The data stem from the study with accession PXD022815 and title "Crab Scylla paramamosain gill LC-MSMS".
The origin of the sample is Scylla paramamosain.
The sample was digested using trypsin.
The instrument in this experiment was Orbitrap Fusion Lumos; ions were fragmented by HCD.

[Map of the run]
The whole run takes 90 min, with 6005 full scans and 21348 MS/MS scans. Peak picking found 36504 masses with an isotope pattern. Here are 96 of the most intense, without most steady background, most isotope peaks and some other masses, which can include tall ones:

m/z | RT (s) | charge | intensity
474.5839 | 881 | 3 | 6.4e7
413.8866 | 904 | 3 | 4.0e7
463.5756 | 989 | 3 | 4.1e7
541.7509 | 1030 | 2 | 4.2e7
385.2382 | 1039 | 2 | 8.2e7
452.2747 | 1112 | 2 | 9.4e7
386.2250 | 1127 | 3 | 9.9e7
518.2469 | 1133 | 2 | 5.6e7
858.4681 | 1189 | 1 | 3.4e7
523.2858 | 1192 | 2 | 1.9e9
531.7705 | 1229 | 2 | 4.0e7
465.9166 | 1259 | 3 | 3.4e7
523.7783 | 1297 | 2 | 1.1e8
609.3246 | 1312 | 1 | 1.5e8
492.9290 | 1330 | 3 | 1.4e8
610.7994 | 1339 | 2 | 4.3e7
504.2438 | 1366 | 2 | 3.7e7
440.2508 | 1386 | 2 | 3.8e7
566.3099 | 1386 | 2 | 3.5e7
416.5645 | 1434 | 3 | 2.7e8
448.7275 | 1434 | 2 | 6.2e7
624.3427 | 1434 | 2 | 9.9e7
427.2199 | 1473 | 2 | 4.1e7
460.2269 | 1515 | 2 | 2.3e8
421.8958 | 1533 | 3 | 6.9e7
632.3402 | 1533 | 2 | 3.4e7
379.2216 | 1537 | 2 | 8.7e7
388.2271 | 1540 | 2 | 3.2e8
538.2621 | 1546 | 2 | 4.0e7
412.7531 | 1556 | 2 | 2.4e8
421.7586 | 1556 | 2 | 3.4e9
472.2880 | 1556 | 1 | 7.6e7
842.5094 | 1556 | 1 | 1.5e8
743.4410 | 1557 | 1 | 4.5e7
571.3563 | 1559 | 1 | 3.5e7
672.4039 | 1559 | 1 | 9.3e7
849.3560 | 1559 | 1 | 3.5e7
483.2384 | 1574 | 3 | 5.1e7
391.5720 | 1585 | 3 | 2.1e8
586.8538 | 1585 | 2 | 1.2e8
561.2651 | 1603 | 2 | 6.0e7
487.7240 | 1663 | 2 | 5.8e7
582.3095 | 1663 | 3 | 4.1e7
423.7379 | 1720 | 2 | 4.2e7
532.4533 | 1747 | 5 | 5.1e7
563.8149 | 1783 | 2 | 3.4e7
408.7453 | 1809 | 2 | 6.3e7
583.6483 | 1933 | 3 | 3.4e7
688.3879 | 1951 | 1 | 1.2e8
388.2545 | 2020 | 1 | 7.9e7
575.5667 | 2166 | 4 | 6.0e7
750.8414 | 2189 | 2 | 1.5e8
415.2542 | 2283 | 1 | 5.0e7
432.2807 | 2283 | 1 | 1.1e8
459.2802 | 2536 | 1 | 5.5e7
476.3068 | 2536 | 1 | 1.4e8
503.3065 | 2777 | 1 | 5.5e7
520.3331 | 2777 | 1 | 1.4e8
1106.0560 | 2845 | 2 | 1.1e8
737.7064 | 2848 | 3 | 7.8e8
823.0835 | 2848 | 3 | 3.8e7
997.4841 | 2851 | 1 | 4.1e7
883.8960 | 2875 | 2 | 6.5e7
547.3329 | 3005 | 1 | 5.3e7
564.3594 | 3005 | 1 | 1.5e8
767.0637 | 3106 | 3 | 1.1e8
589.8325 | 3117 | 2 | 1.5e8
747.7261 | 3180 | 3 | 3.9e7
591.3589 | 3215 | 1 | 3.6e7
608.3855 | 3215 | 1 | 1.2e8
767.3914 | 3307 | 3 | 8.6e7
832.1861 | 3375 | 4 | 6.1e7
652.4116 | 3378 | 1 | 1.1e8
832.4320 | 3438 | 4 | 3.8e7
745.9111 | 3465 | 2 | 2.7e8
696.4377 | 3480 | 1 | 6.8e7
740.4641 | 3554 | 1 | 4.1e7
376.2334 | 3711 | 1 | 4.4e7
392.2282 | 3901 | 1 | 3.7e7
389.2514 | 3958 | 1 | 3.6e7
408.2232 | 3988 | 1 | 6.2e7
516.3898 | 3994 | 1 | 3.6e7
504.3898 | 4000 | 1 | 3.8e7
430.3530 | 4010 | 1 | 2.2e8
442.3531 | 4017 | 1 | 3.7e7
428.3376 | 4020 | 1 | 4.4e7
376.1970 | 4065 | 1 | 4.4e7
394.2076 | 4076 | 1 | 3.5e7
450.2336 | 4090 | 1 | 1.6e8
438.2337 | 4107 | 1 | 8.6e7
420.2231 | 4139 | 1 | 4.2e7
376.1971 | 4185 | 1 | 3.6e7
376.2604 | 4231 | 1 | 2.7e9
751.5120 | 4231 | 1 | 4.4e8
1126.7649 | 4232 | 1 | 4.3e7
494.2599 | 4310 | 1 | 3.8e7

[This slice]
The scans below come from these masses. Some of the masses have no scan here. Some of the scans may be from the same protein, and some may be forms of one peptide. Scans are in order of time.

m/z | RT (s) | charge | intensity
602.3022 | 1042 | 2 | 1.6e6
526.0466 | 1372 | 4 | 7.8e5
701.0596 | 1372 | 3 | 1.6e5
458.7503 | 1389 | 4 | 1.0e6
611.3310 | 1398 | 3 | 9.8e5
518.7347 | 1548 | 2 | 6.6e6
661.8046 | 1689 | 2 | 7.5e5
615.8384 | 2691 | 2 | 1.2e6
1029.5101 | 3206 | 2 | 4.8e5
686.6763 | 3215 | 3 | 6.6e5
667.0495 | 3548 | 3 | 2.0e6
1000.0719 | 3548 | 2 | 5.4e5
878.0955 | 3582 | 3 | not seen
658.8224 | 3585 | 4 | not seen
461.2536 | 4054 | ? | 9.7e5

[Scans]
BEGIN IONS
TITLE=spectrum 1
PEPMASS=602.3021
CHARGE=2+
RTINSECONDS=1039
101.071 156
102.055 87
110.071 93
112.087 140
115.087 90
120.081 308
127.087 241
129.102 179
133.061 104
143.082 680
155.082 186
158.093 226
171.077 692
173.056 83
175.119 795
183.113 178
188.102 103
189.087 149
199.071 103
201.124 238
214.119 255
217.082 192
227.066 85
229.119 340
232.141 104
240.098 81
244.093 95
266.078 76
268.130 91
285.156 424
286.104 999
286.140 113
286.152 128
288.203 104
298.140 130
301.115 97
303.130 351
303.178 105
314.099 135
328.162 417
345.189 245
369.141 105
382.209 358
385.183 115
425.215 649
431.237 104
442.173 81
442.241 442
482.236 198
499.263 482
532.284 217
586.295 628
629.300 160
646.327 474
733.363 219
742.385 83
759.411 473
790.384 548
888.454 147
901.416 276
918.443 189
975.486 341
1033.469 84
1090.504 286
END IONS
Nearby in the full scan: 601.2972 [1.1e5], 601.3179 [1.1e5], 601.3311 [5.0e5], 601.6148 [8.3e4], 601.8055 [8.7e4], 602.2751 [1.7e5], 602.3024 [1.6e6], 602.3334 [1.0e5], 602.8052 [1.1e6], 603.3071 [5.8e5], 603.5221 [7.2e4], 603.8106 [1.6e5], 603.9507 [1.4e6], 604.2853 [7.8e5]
Annotated peaks:
y1 +R 175.12
y2 +Q 303.18
y3 +Q 431.24
y4 +T 532.28
y5 +N 646.33
y6 +L 759.41
y7 +E 888.45
y8 +S 975.49
y9 +D 1090.50
b2 +LD 229.12
y1-NH3 158.09
y2-NH3 286.15
y5-NH3 629.30
y6-NH3 742.39
b3-H2O 298.14
a2 201.12
imm Q 101.07
imm E 102.06
imm R-NH3 112.09
Ranked matches:
1. LDSELNTQQR: 0.99

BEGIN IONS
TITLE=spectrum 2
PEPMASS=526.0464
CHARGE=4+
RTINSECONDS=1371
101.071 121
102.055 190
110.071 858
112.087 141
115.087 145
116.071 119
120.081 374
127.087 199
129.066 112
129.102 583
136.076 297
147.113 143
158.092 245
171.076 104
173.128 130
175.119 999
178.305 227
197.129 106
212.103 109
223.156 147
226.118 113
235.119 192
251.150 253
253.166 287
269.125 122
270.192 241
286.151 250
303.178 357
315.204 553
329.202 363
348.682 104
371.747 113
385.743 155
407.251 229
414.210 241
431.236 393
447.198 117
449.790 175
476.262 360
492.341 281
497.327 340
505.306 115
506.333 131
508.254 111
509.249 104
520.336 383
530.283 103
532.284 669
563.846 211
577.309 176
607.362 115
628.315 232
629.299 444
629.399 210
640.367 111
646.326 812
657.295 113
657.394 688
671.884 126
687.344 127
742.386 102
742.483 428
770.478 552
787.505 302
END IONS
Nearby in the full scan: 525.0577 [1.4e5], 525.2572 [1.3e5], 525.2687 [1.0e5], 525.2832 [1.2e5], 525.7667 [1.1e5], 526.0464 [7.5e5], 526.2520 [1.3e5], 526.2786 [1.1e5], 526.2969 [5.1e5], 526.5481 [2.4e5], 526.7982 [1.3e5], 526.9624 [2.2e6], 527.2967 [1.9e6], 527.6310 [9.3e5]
Relative to scan 1, the neutral mass is about 897.57 Da heavier. Shared peaks include that scan's y1, y2, y3, y4 and y5.
Annotated peaks:
y1 +R 175.12
y2 +Q 303.18
y3 +Q 431.24
y4 +T 532.28
y5 +N 646.33
b2 +LR 270.19
b3 +H 407.25
b4 +L 520.34
b5 +H 657.39
b5²⁺ 329.20
b6 +L 770.48
b6²⁺ 385.74
b7²⁺ +K 449.79
b8²⁺ +L 506.33
b9²⁺ +D 563.85
b10²⁺ +S 607.36
b11²⁺ +E 671.88
y1-NH3 158.09
y2-NH3 286.15
y3-NH3 414.21
y5-H2O 628.32
y5-NH3 629.30
y6-NH3 742.39
b2-NH3 253.17
b2-NH3²⁺ 127.09
b5-NH3 640.37
b8-H2O²⁺ 497.33
a4 492.34
a5 629.40
a6 742.48
int(HL-CO) 223.16
int(HL) 251.15
imm Q 101.07
imm E 102.06
imm H 110.07
imm R-NH3 112.09
Ranked matches:
1. LRHLHLKLDSELNTQQR: 0.99

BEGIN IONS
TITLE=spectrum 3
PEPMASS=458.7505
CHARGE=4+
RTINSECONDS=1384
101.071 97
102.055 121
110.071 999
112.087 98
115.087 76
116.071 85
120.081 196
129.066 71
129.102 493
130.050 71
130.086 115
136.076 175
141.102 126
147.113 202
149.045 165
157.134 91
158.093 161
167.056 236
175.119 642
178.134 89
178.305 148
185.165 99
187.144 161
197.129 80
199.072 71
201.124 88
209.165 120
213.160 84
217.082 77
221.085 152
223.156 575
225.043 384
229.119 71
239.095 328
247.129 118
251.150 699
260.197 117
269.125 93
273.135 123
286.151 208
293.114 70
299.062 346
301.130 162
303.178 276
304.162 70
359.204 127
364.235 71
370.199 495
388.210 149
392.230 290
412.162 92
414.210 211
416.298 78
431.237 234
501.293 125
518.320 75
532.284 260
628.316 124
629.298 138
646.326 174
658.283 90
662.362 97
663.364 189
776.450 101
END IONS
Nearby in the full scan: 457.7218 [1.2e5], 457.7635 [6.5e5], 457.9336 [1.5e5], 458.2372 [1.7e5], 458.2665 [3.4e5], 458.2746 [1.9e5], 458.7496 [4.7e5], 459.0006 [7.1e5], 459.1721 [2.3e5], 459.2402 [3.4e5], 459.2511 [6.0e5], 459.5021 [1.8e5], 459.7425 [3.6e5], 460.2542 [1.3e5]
Compared with scan 2, the neutral mass is about 269.18 Da lighter. The peaks in common include that scan's y1, y2, y3, y4 and y5. Shifted by that mass: that scan's b4 to 251.15 (b2 here), b5 to 388.21 (b3 here), b6 to 501.29 (b4 here).
Annotated peaks:
y1 +R 175.12
y2 +Q 303.18
y3 +Q 431.24
y4 +T 532.28
y5 +N 646.33
b2 +HL 251.15
b3 +H 388.21
b4 +L 501.29
y1-NH3 158.09
y2-NH3 286.15
y3-NH3 414.21
y5-H2O 628.32
y5-NH3 629.30
b3-H2O 370.20
a2 223.16
int(SE-H2O) 199.07
int(LD-CO) 201.12
int(SE) 217.08
int(LD) 229.12
int(LHL) 364.24
imm Q 101.07
imm E 102.06
imm H 110.07
imm R-NH3 112.09
Ranked matches:
1. HLHLKLDSELNTQQR: 0.99

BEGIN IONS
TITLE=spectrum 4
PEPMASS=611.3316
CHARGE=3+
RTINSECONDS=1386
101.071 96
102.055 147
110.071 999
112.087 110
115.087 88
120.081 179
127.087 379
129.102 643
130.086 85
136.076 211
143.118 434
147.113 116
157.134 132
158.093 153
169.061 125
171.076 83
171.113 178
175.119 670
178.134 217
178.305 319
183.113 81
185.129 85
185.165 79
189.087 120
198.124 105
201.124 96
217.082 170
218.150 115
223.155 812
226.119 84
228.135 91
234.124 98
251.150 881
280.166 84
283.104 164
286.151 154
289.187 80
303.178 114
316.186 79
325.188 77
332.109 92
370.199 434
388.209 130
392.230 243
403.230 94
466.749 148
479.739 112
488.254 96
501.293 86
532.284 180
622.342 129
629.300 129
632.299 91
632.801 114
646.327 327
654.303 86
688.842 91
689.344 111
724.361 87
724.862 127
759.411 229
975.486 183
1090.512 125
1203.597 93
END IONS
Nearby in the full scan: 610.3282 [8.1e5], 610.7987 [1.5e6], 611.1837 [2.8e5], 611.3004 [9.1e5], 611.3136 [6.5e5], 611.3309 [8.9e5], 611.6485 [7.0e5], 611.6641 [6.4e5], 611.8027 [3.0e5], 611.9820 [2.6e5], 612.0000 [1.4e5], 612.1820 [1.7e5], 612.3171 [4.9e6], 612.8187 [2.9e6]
The same neutral mass as scan 3, at another charge and at about the same time. The peaks in common include that scan's b2, b3, b4, y1, y2, y4 and y5.
Annotated peaks:
y1 +R 175.12
y2 +Q 303.18
y4 +TQ 532.28
y5 +N 646.33
y6 +L 759.41
y8 +SE 975.49
y9 +D 1090.51
y10 +L 1203.60
b2 +HL 251.15
b3 +H 388.21
b4 +L 501.29
y1-NH3 158.09
y2-NH3 286.15
y5-NH3 629.30
b3-H2O 370.20
a2 223.16
int(SE-CO) 189.09
int(SE) 217.08
int(LN) 228.14
int(DSE) 332.11
imm Q 101.07
imm E 102.06
imm H 110.07
imm R-NH3 112.09
Ranked matches:
1. HLHLKLDSELNTQQR: 0.99

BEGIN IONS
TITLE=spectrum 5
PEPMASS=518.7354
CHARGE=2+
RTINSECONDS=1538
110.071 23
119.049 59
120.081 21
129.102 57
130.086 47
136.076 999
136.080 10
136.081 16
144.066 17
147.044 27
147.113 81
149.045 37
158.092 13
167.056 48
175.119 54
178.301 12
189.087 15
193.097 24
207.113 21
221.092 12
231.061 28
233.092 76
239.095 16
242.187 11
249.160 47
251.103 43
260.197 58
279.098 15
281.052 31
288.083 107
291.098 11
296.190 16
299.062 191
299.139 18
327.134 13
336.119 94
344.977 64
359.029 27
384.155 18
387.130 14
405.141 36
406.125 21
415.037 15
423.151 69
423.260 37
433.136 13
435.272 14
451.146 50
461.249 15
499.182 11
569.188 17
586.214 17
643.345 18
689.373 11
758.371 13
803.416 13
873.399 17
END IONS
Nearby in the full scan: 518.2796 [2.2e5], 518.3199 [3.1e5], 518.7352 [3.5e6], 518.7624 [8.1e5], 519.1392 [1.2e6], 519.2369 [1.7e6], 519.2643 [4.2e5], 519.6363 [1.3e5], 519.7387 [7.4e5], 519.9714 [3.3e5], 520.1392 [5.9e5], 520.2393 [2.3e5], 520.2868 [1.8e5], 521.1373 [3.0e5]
Annotated peaks:
y1 +K 147.11
y2 +I 260.20
y3 +Y 423.26
y5 +GY 643.35
y6 +D 758.37
y7 +D 873.40
b2 +YD 279.10
b4 +DG 451.15
y1-H2O 129.10
y1-NH3 130.09
y2-H2O 242.19
b4-H2O 433.14
a2 251.10
a4 423.15
int(GY-CO) 193.10
int(GY) 221.09
int(DD) 231.06
int(DDG) 288.08
int(YY-CO) 299.14
int(YY) 327.13
int(DGY) 336.12
int(GYY) 384.16
int(DGYY) 499.18
imm Y 136.08
Ranked matches:
1. YDDGYYIK: 0.99

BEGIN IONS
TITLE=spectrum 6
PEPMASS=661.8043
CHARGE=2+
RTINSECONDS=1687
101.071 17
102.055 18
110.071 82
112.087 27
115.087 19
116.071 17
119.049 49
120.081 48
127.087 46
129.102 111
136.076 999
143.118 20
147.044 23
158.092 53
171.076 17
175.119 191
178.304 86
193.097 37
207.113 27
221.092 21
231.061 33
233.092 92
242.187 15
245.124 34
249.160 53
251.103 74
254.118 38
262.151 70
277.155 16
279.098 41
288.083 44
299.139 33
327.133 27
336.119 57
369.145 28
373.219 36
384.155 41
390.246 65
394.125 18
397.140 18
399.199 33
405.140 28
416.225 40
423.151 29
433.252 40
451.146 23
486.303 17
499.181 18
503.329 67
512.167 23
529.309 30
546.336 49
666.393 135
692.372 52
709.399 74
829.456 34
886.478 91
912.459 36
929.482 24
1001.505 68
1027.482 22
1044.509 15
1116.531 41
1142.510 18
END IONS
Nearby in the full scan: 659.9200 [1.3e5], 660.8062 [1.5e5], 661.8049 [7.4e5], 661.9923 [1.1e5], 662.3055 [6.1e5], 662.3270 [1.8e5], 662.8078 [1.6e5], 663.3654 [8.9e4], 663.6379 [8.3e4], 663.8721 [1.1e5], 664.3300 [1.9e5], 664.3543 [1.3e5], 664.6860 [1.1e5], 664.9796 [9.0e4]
Compared with scan 5, this peptide measures about 286.14 Da heavier. Recurring here: scan 5's b2 and b4. Moved by the same mass: that scan's y1 to 433.25 (y3 here), y2 to 546.34 (y4 here), y3 to 709.40 (y5 here), y5 to 929.48 (y7 here), y6 to 1044.51 (y8 here).
Annotated peaks:
y1 +R 175.12
y2 +S 262.15
y3 +K[+43.0058] 433.25
y4 +I 546.34
y5 +Y 709.40
y7 +GY 929.48
y8 +D 1044.51
b2 +YD 279.10
b3 +D 394.13
b4 +G 451.15
y1-NH3 158.09
y2-NH3 245.12
y3-NH3 416.23
y4-NH3 529.31
y5-NH3 692.37
y7-NH3 912.46
y8-NH3 1027.48
y9-NH3 1142.51
a2 251.10
a4 423.15
int(GY-CO) 193.10
int(GY) 221.09
int(DD) 231.06
int(YI-CO) 249.16
int(YI) 277.16
int(DDG) 288.08
int(YY-CO) 299.14
int(YY) 327.13
int(DGY) 336.12
int(GYY) 384.16
int(DGYY) 499.18
imm R-NH3 112.09
imm Y 136.08
Ranked matches:
1. YDDGYYIK[+43.0058]SR: 0.85

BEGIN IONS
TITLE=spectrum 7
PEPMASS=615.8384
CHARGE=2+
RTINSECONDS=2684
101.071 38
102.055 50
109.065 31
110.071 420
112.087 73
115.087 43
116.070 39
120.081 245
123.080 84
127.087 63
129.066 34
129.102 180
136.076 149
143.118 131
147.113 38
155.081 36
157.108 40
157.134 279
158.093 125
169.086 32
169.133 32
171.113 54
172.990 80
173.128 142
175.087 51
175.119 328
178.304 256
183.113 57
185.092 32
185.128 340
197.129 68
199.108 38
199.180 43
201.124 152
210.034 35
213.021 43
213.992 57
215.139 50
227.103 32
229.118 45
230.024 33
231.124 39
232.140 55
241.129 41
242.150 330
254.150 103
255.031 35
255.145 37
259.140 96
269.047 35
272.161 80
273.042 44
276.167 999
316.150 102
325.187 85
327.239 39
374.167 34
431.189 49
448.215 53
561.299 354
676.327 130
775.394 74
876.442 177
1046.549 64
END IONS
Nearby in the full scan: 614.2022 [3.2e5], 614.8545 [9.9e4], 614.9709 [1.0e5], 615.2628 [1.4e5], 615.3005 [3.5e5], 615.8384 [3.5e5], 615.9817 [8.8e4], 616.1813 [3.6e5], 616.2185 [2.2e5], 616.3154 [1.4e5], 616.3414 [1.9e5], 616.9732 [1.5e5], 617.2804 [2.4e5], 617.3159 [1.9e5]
Annotated peaks:
y1 +R 175.12
y2 +T 276.17
y4 +GD 448.22
y5 +I 561.30
y6 +D 676.33
y7 +V 775.39
y8 +T 876.44
y10 +GL 1046.55
b2 +LA 185.13
b3 +G 242.15
y1-H2O 157.11
y1-NH3 158.09
y2-NH3 259.14
y3-NH3 374.17
y4-NH3 431.19
a2 157.13
int(AG-CO) 101.07
int(AG) 129.07
int(GL-CO) 143.12
int(GL) 171.11
int(TV-CO) 173.13
int(TV-H2O) 183.11
int(LT-H2O) 197.13
int(TV) 201.12
int(LT) 215.14
int(DI) 229.12
int(GLT-H2O) 254.15
int(GLT) 272.16
int(TVD) 316.15
imm R-NH3 112.09
Ranked matches:
1. LAGLTVDIGDTR: 0.99

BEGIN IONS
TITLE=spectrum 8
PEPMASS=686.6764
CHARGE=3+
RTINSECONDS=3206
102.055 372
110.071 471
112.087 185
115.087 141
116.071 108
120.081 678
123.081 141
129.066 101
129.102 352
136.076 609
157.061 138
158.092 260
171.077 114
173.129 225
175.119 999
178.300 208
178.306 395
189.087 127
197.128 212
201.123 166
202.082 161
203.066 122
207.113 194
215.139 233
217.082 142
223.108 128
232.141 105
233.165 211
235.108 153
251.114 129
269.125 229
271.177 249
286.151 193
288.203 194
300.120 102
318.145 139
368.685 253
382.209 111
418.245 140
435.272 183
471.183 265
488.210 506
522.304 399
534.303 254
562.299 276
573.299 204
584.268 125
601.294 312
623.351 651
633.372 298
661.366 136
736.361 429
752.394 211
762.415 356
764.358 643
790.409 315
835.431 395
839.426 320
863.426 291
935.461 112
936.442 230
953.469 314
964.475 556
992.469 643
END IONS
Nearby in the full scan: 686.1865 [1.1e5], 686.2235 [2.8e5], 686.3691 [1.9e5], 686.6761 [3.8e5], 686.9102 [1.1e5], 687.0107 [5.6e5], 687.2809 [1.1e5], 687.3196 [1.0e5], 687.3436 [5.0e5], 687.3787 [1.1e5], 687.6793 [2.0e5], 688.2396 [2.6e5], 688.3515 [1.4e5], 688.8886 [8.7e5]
Annotated peaks:
y1 +R 175.12
y2 +L 288.20
y3 +F 435.27
y4 +S 522.30
y5 +T 623.35
y6 +E 752.39
y7 +S 839.43
y8 +N 953.47
b2 +SD 203.07
b4 +ER 488.21
b5 +L 601.29
b6 +Y 764.36
b7 +V 863.43
b8 +E 992.47
y1-NH3 158.09
y2-NH3 271.18
y3-NH3 418.25
y8-H2O 935.46
y8-NH3 936.44
b4-NH3 471.18
b5-NH3 584.27
a5 573.30
a6 736.36
a7 835.43
a8 964.48
int(TS-H2O) 171.08
int(TS) 189.09
int(NS) 202.08
int(SF-CO) 207.11
int(SE) 217.08
int(SF) 235.11
int(ER) 286.15
int(ERLY) 562.30
imm E 102.06
imm R-NH3 112.09
imm F 120.08
imm Y 136.08
Ranked matches:
1. SDERLYVEINSETSFLR: 0.99

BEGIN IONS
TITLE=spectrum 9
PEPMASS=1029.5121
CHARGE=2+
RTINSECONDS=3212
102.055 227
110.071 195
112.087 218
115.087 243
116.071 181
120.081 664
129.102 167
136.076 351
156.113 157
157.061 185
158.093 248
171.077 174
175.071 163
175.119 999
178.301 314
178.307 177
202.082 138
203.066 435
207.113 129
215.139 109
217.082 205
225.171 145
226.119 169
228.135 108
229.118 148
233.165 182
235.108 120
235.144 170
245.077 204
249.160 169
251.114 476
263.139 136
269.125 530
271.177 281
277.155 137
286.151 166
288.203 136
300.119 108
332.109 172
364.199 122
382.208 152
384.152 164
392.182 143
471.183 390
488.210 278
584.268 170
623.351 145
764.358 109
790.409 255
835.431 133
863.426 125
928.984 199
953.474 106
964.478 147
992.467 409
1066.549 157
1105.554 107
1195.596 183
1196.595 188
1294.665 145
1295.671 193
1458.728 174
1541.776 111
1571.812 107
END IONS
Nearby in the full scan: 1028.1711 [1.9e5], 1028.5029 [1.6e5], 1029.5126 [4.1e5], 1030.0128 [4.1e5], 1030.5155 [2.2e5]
Same neutral mass as scan 8, at another charge and at about the same time. Shared peaks include that scan's b4, b6, b7, b8, y1, y2, y5 and y8.
Annotated peaks:
y1 +R 175.12
y2 +L 288.20
y5 +TSF 623.35
y8 +NSE 953.47
y9 +I 1066.55
y10 +E 1195.60
y11 +V 1294.67
b2 +SD 203.07
b3 +E 332.11
b4 +R 488.21
b6 +LY 764.36
b7 +V 863.43
b8 +E 992.47
b9 +I 1105.55
y1-NH3 158.09
y2-NH3 271.18
b4-NH3 471.18
b5-NH3 584.27
a2 175.07
a7 835.43
a8 964.48
int(NS) 202.08
int(SF-CO) 207.11
int(SE) 217.08
int(IN) 228.14
int(VE) 229.12
int(SF) 235.11
int(YV-CO) 235.14
int(DE) 245.08
int(LY-CO) 249.16
int(YV) 263.14
int(LY) 277.16
int(ER) 286.15
int(YVE) 392.18
imm E 102.06
imm R-NH3 112.09
imm F 120.08
imm Y 136.08
y10+i 1196.60
y11+i 1295.67
Ranked matches:
1. SDERLYVEINSETSFLR: 0.99

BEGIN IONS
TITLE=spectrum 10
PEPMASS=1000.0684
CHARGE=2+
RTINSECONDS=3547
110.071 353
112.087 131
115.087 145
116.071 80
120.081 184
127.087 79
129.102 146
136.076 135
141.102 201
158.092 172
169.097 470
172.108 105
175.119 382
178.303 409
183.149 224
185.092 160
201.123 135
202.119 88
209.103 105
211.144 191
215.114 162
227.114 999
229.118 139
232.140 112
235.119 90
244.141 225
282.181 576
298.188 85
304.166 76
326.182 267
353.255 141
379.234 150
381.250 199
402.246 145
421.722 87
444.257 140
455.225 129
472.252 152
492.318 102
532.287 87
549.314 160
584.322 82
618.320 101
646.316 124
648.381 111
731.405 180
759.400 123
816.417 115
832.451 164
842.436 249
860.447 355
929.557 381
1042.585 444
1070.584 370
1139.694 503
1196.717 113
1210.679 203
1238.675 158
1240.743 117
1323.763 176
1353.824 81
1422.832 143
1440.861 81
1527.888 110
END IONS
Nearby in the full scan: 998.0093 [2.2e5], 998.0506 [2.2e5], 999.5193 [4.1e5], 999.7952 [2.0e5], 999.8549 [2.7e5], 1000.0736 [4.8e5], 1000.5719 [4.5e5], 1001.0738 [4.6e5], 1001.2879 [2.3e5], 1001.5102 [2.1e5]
Annotated peaks:
y1 +R 175.12
y2 +G 232.14
y4 +GL 402.25
y5 +F 549.31
y6 +V 648.38
y9 +PAL 929.56
y11 +PL 1139.69
y12 +T 1240.74
y13 +L 1353.82
y14 +S 1440.86
y15 +S 1527.89
b2 +SR 244.14
b4 +VE 472.25
b6 +SS 646.32
b7 +L 759.40
b8 +T 860.45
b10 +PL 1070.58
b11²⁺ +P 584.32
b12 +A 1238.68
y1-NH3 158.09
y2-NH3 215.11
y5-NH3 532.29
b2-NH3 227.11
b3-NH3 326.18
b4-NH3 455.23
b8-H2O 842.44
a4 444.26
a6 618.32
a7 731.41
a8 832.45
a10 1042.59
a12 1210.68
int(PA-CO) 141.10
int(PA) 169.10
int(PL-CO) 183.15
int(SL) 201.12
int(PL) 211.14
int(VE) 229.12
int(LPA) 282.18
int(VFG) 304.17
int(PLPA) 379.23
int(PALV) 381.25
int(PLPAL) 492.32
imm R-NH3 112.09
imm F 120.08
Ranked matches:
1. SRVESSLTPLPALVFGLGR: 0.99

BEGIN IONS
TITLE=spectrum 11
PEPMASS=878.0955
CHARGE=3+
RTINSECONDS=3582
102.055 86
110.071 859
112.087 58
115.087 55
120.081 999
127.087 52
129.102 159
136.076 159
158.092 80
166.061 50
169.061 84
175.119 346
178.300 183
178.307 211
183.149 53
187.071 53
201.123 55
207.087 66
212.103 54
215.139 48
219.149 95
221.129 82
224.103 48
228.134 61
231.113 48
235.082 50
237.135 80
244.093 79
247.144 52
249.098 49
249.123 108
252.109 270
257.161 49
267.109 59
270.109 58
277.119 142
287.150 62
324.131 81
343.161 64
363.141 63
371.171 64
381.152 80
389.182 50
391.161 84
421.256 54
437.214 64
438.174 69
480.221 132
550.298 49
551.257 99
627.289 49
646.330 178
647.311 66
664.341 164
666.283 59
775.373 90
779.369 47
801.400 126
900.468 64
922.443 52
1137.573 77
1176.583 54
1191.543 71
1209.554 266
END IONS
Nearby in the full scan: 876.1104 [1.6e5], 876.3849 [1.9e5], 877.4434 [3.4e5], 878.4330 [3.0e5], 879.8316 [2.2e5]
Annotated peaks:
y1 +R 175.12
y3 +FV 421.26
y4 +E 550.30
y5 +N 664.34
y6 +H 801.40
y7 +V 900.47
y9 +FE 1176.58
b2 +EG 187.07
b10 1209.55
y1-NH3 158.09
y2-NH3 257.16
y5-H2O 646.33
y5-NH3 647.31
b2-H2O 169.06
b3-H2O 270.11
b10-H2O 1191.54
a1 102.06
int(FV-CO) 219.15
int(TF-CO) 221.13
int(LN) 228.13
int(TF-H2O) 231.11
int(VH) 237.14
int(NE) 244.09
int(FV) 247.14
int(TF) 249.12
int(HN) 252.11
int(FE) 277.12
int(LND) 343.16
int(HNE-H2O) 363.14
int(HNE) 381.15
int(NEF) 391.16
int(EVHN) 480.22
imm H 110.07
imm R-NH3 112.09
imm F 120.08
Ranked matches:
1. EGTFEFRLNDFVFEVHNEFVR via the M+1 peak: 0.90

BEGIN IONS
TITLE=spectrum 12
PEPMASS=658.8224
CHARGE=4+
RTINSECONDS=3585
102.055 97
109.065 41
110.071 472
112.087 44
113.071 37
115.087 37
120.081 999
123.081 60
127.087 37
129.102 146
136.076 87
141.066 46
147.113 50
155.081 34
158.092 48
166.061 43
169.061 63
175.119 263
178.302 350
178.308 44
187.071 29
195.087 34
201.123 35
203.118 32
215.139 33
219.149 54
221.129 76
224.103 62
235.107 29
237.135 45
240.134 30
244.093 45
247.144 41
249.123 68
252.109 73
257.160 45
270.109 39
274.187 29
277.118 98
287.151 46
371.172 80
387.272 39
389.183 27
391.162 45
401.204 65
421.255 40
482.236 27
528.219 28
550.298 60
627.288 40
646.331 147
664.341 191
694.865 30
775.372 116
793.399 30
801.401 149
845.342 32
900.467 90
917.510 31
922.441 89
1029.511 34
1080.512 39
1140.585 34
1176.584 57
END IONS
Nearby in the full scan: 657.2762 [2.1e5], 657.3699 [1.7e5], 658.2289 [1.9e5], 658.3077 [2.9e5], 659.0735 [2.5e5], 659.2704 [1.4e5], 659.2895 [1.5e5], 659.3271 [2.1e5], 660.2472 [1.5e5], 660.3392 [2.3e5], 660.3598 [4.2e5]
Annotated peaks:
y1 +R 175.12
y2 +V 274.19
y3 +F 421.26
y4 +E 550.30
y5 +N 664.34
y6 +H 801.40
y6²⁺ 401.20
y7 +V 900.47
y8 +E 1029.51
y9 +F 1176.58
b2 +EG 187.07
y1-NH3 158.09
y2-NH3 257.16
y5-H2O 646.33
b2-H2O 169.06
b3-H2O 270.11
b8-NH3²⁺ 482.24
a1 102.06
int(FV-CO) 219.15
int(TF-CO) 221.13
int(VH) 237.14
int(NE) 244.09
int(FV) 247.14
int(TF) 249.12
int(HN) 252.11
int(FE) 277.12
int(NEF) 391.16
int(HNEF) 528.22
imm H 110.07
imm R-NH3 112.09
imm F 120.08
Ranked matches:
1. EGTFEFRLNDFVFEVHNEFVR via the M+1 peak: 0.99

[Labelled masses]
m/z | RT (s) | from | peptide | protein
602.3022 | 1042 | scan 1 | LDSELNTQQR | Discoidal lipoprotein and beta-glucan binding protein (A0A7T1ND56)
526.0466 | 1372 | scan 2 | LRHLHLKLDSELNTQQR | Discoidal lipoprotein and beta-glucan binding protein (A0A7T1ND56)
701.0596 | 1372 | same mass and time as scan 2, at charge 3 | LRHLHLKLDSELNTQQR | Discoidal lipoprotein and beta-glucan binding protein (A0A7T1ND56)
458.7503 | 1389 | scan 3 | HLHLKLDSELNTQQR | Discoidal lipoprotein and beta-glucan binding protein (A0A7T1ND56)
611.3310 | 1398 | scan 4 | HLHLKLDSELNTQQR | Discoidal lipoprotein and beta-glucan binding protein (A0A7T1ND56)
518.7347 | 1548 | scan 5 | YDDGYYIK | Discoidal lipoprotein and beta-glucan binding protein (A0A7T1ND56)
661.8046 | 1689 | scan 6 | YDDGYYIK[+43.0058]SR | Discoidal lipoprotein and beta-glucan binding protein (A0A7T1ND56)
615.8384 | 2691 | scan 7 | LAGLTVDIGDTR | Discoidal lipoprotein and beta-glucan binding protein (A0A7T1ND56)
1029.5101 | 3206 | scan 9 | SDERLYVEINSETSFLR | Discoidal lipoprotein and beta-glucan binding protein (A0A7T1ND56)
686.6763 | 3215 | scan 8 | SDERLYVEINSETSFLR | Discoidal lipoprotein and beta-glucan binding protein (A0A7T1ND56)
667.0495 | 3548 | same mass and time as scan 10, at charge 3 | SRVESSLTPLPALVFGLGR | Discoidal lipoprotein and beta-glucan binding protein (A0A7T1ND56)
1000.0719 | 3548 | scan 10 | SRVESSLTPLPALVFGLGR | Discoidal lipoprotein and beta-glucan binding protein (A0A7T1ND56)
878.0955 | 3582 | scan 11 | EGTFEFRLNDFVFEVHNEFVR via the M+1 peak | Discoidal lipoprotein and beta-glucan binding protein (A0A7T1ND56)
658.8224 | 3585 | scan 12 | EGTFEFRLNDFVFEVHNEFVR via the M+1 peak | Discoidal lipoprotein and beta-glucan binding protein (A0A7T1ND56)
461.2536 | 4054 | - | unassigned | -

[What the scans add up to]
- Scans 1, 2, 3, 4, 5, 6, 7, 8, 9, 10, 11 and 12: 9 peptides of Discoidal lipoprotein and beta-glucan binding protein (A0A7T1ND56). These scans cover residues 3895-3906 and 3916-3997 of its 4831 residues.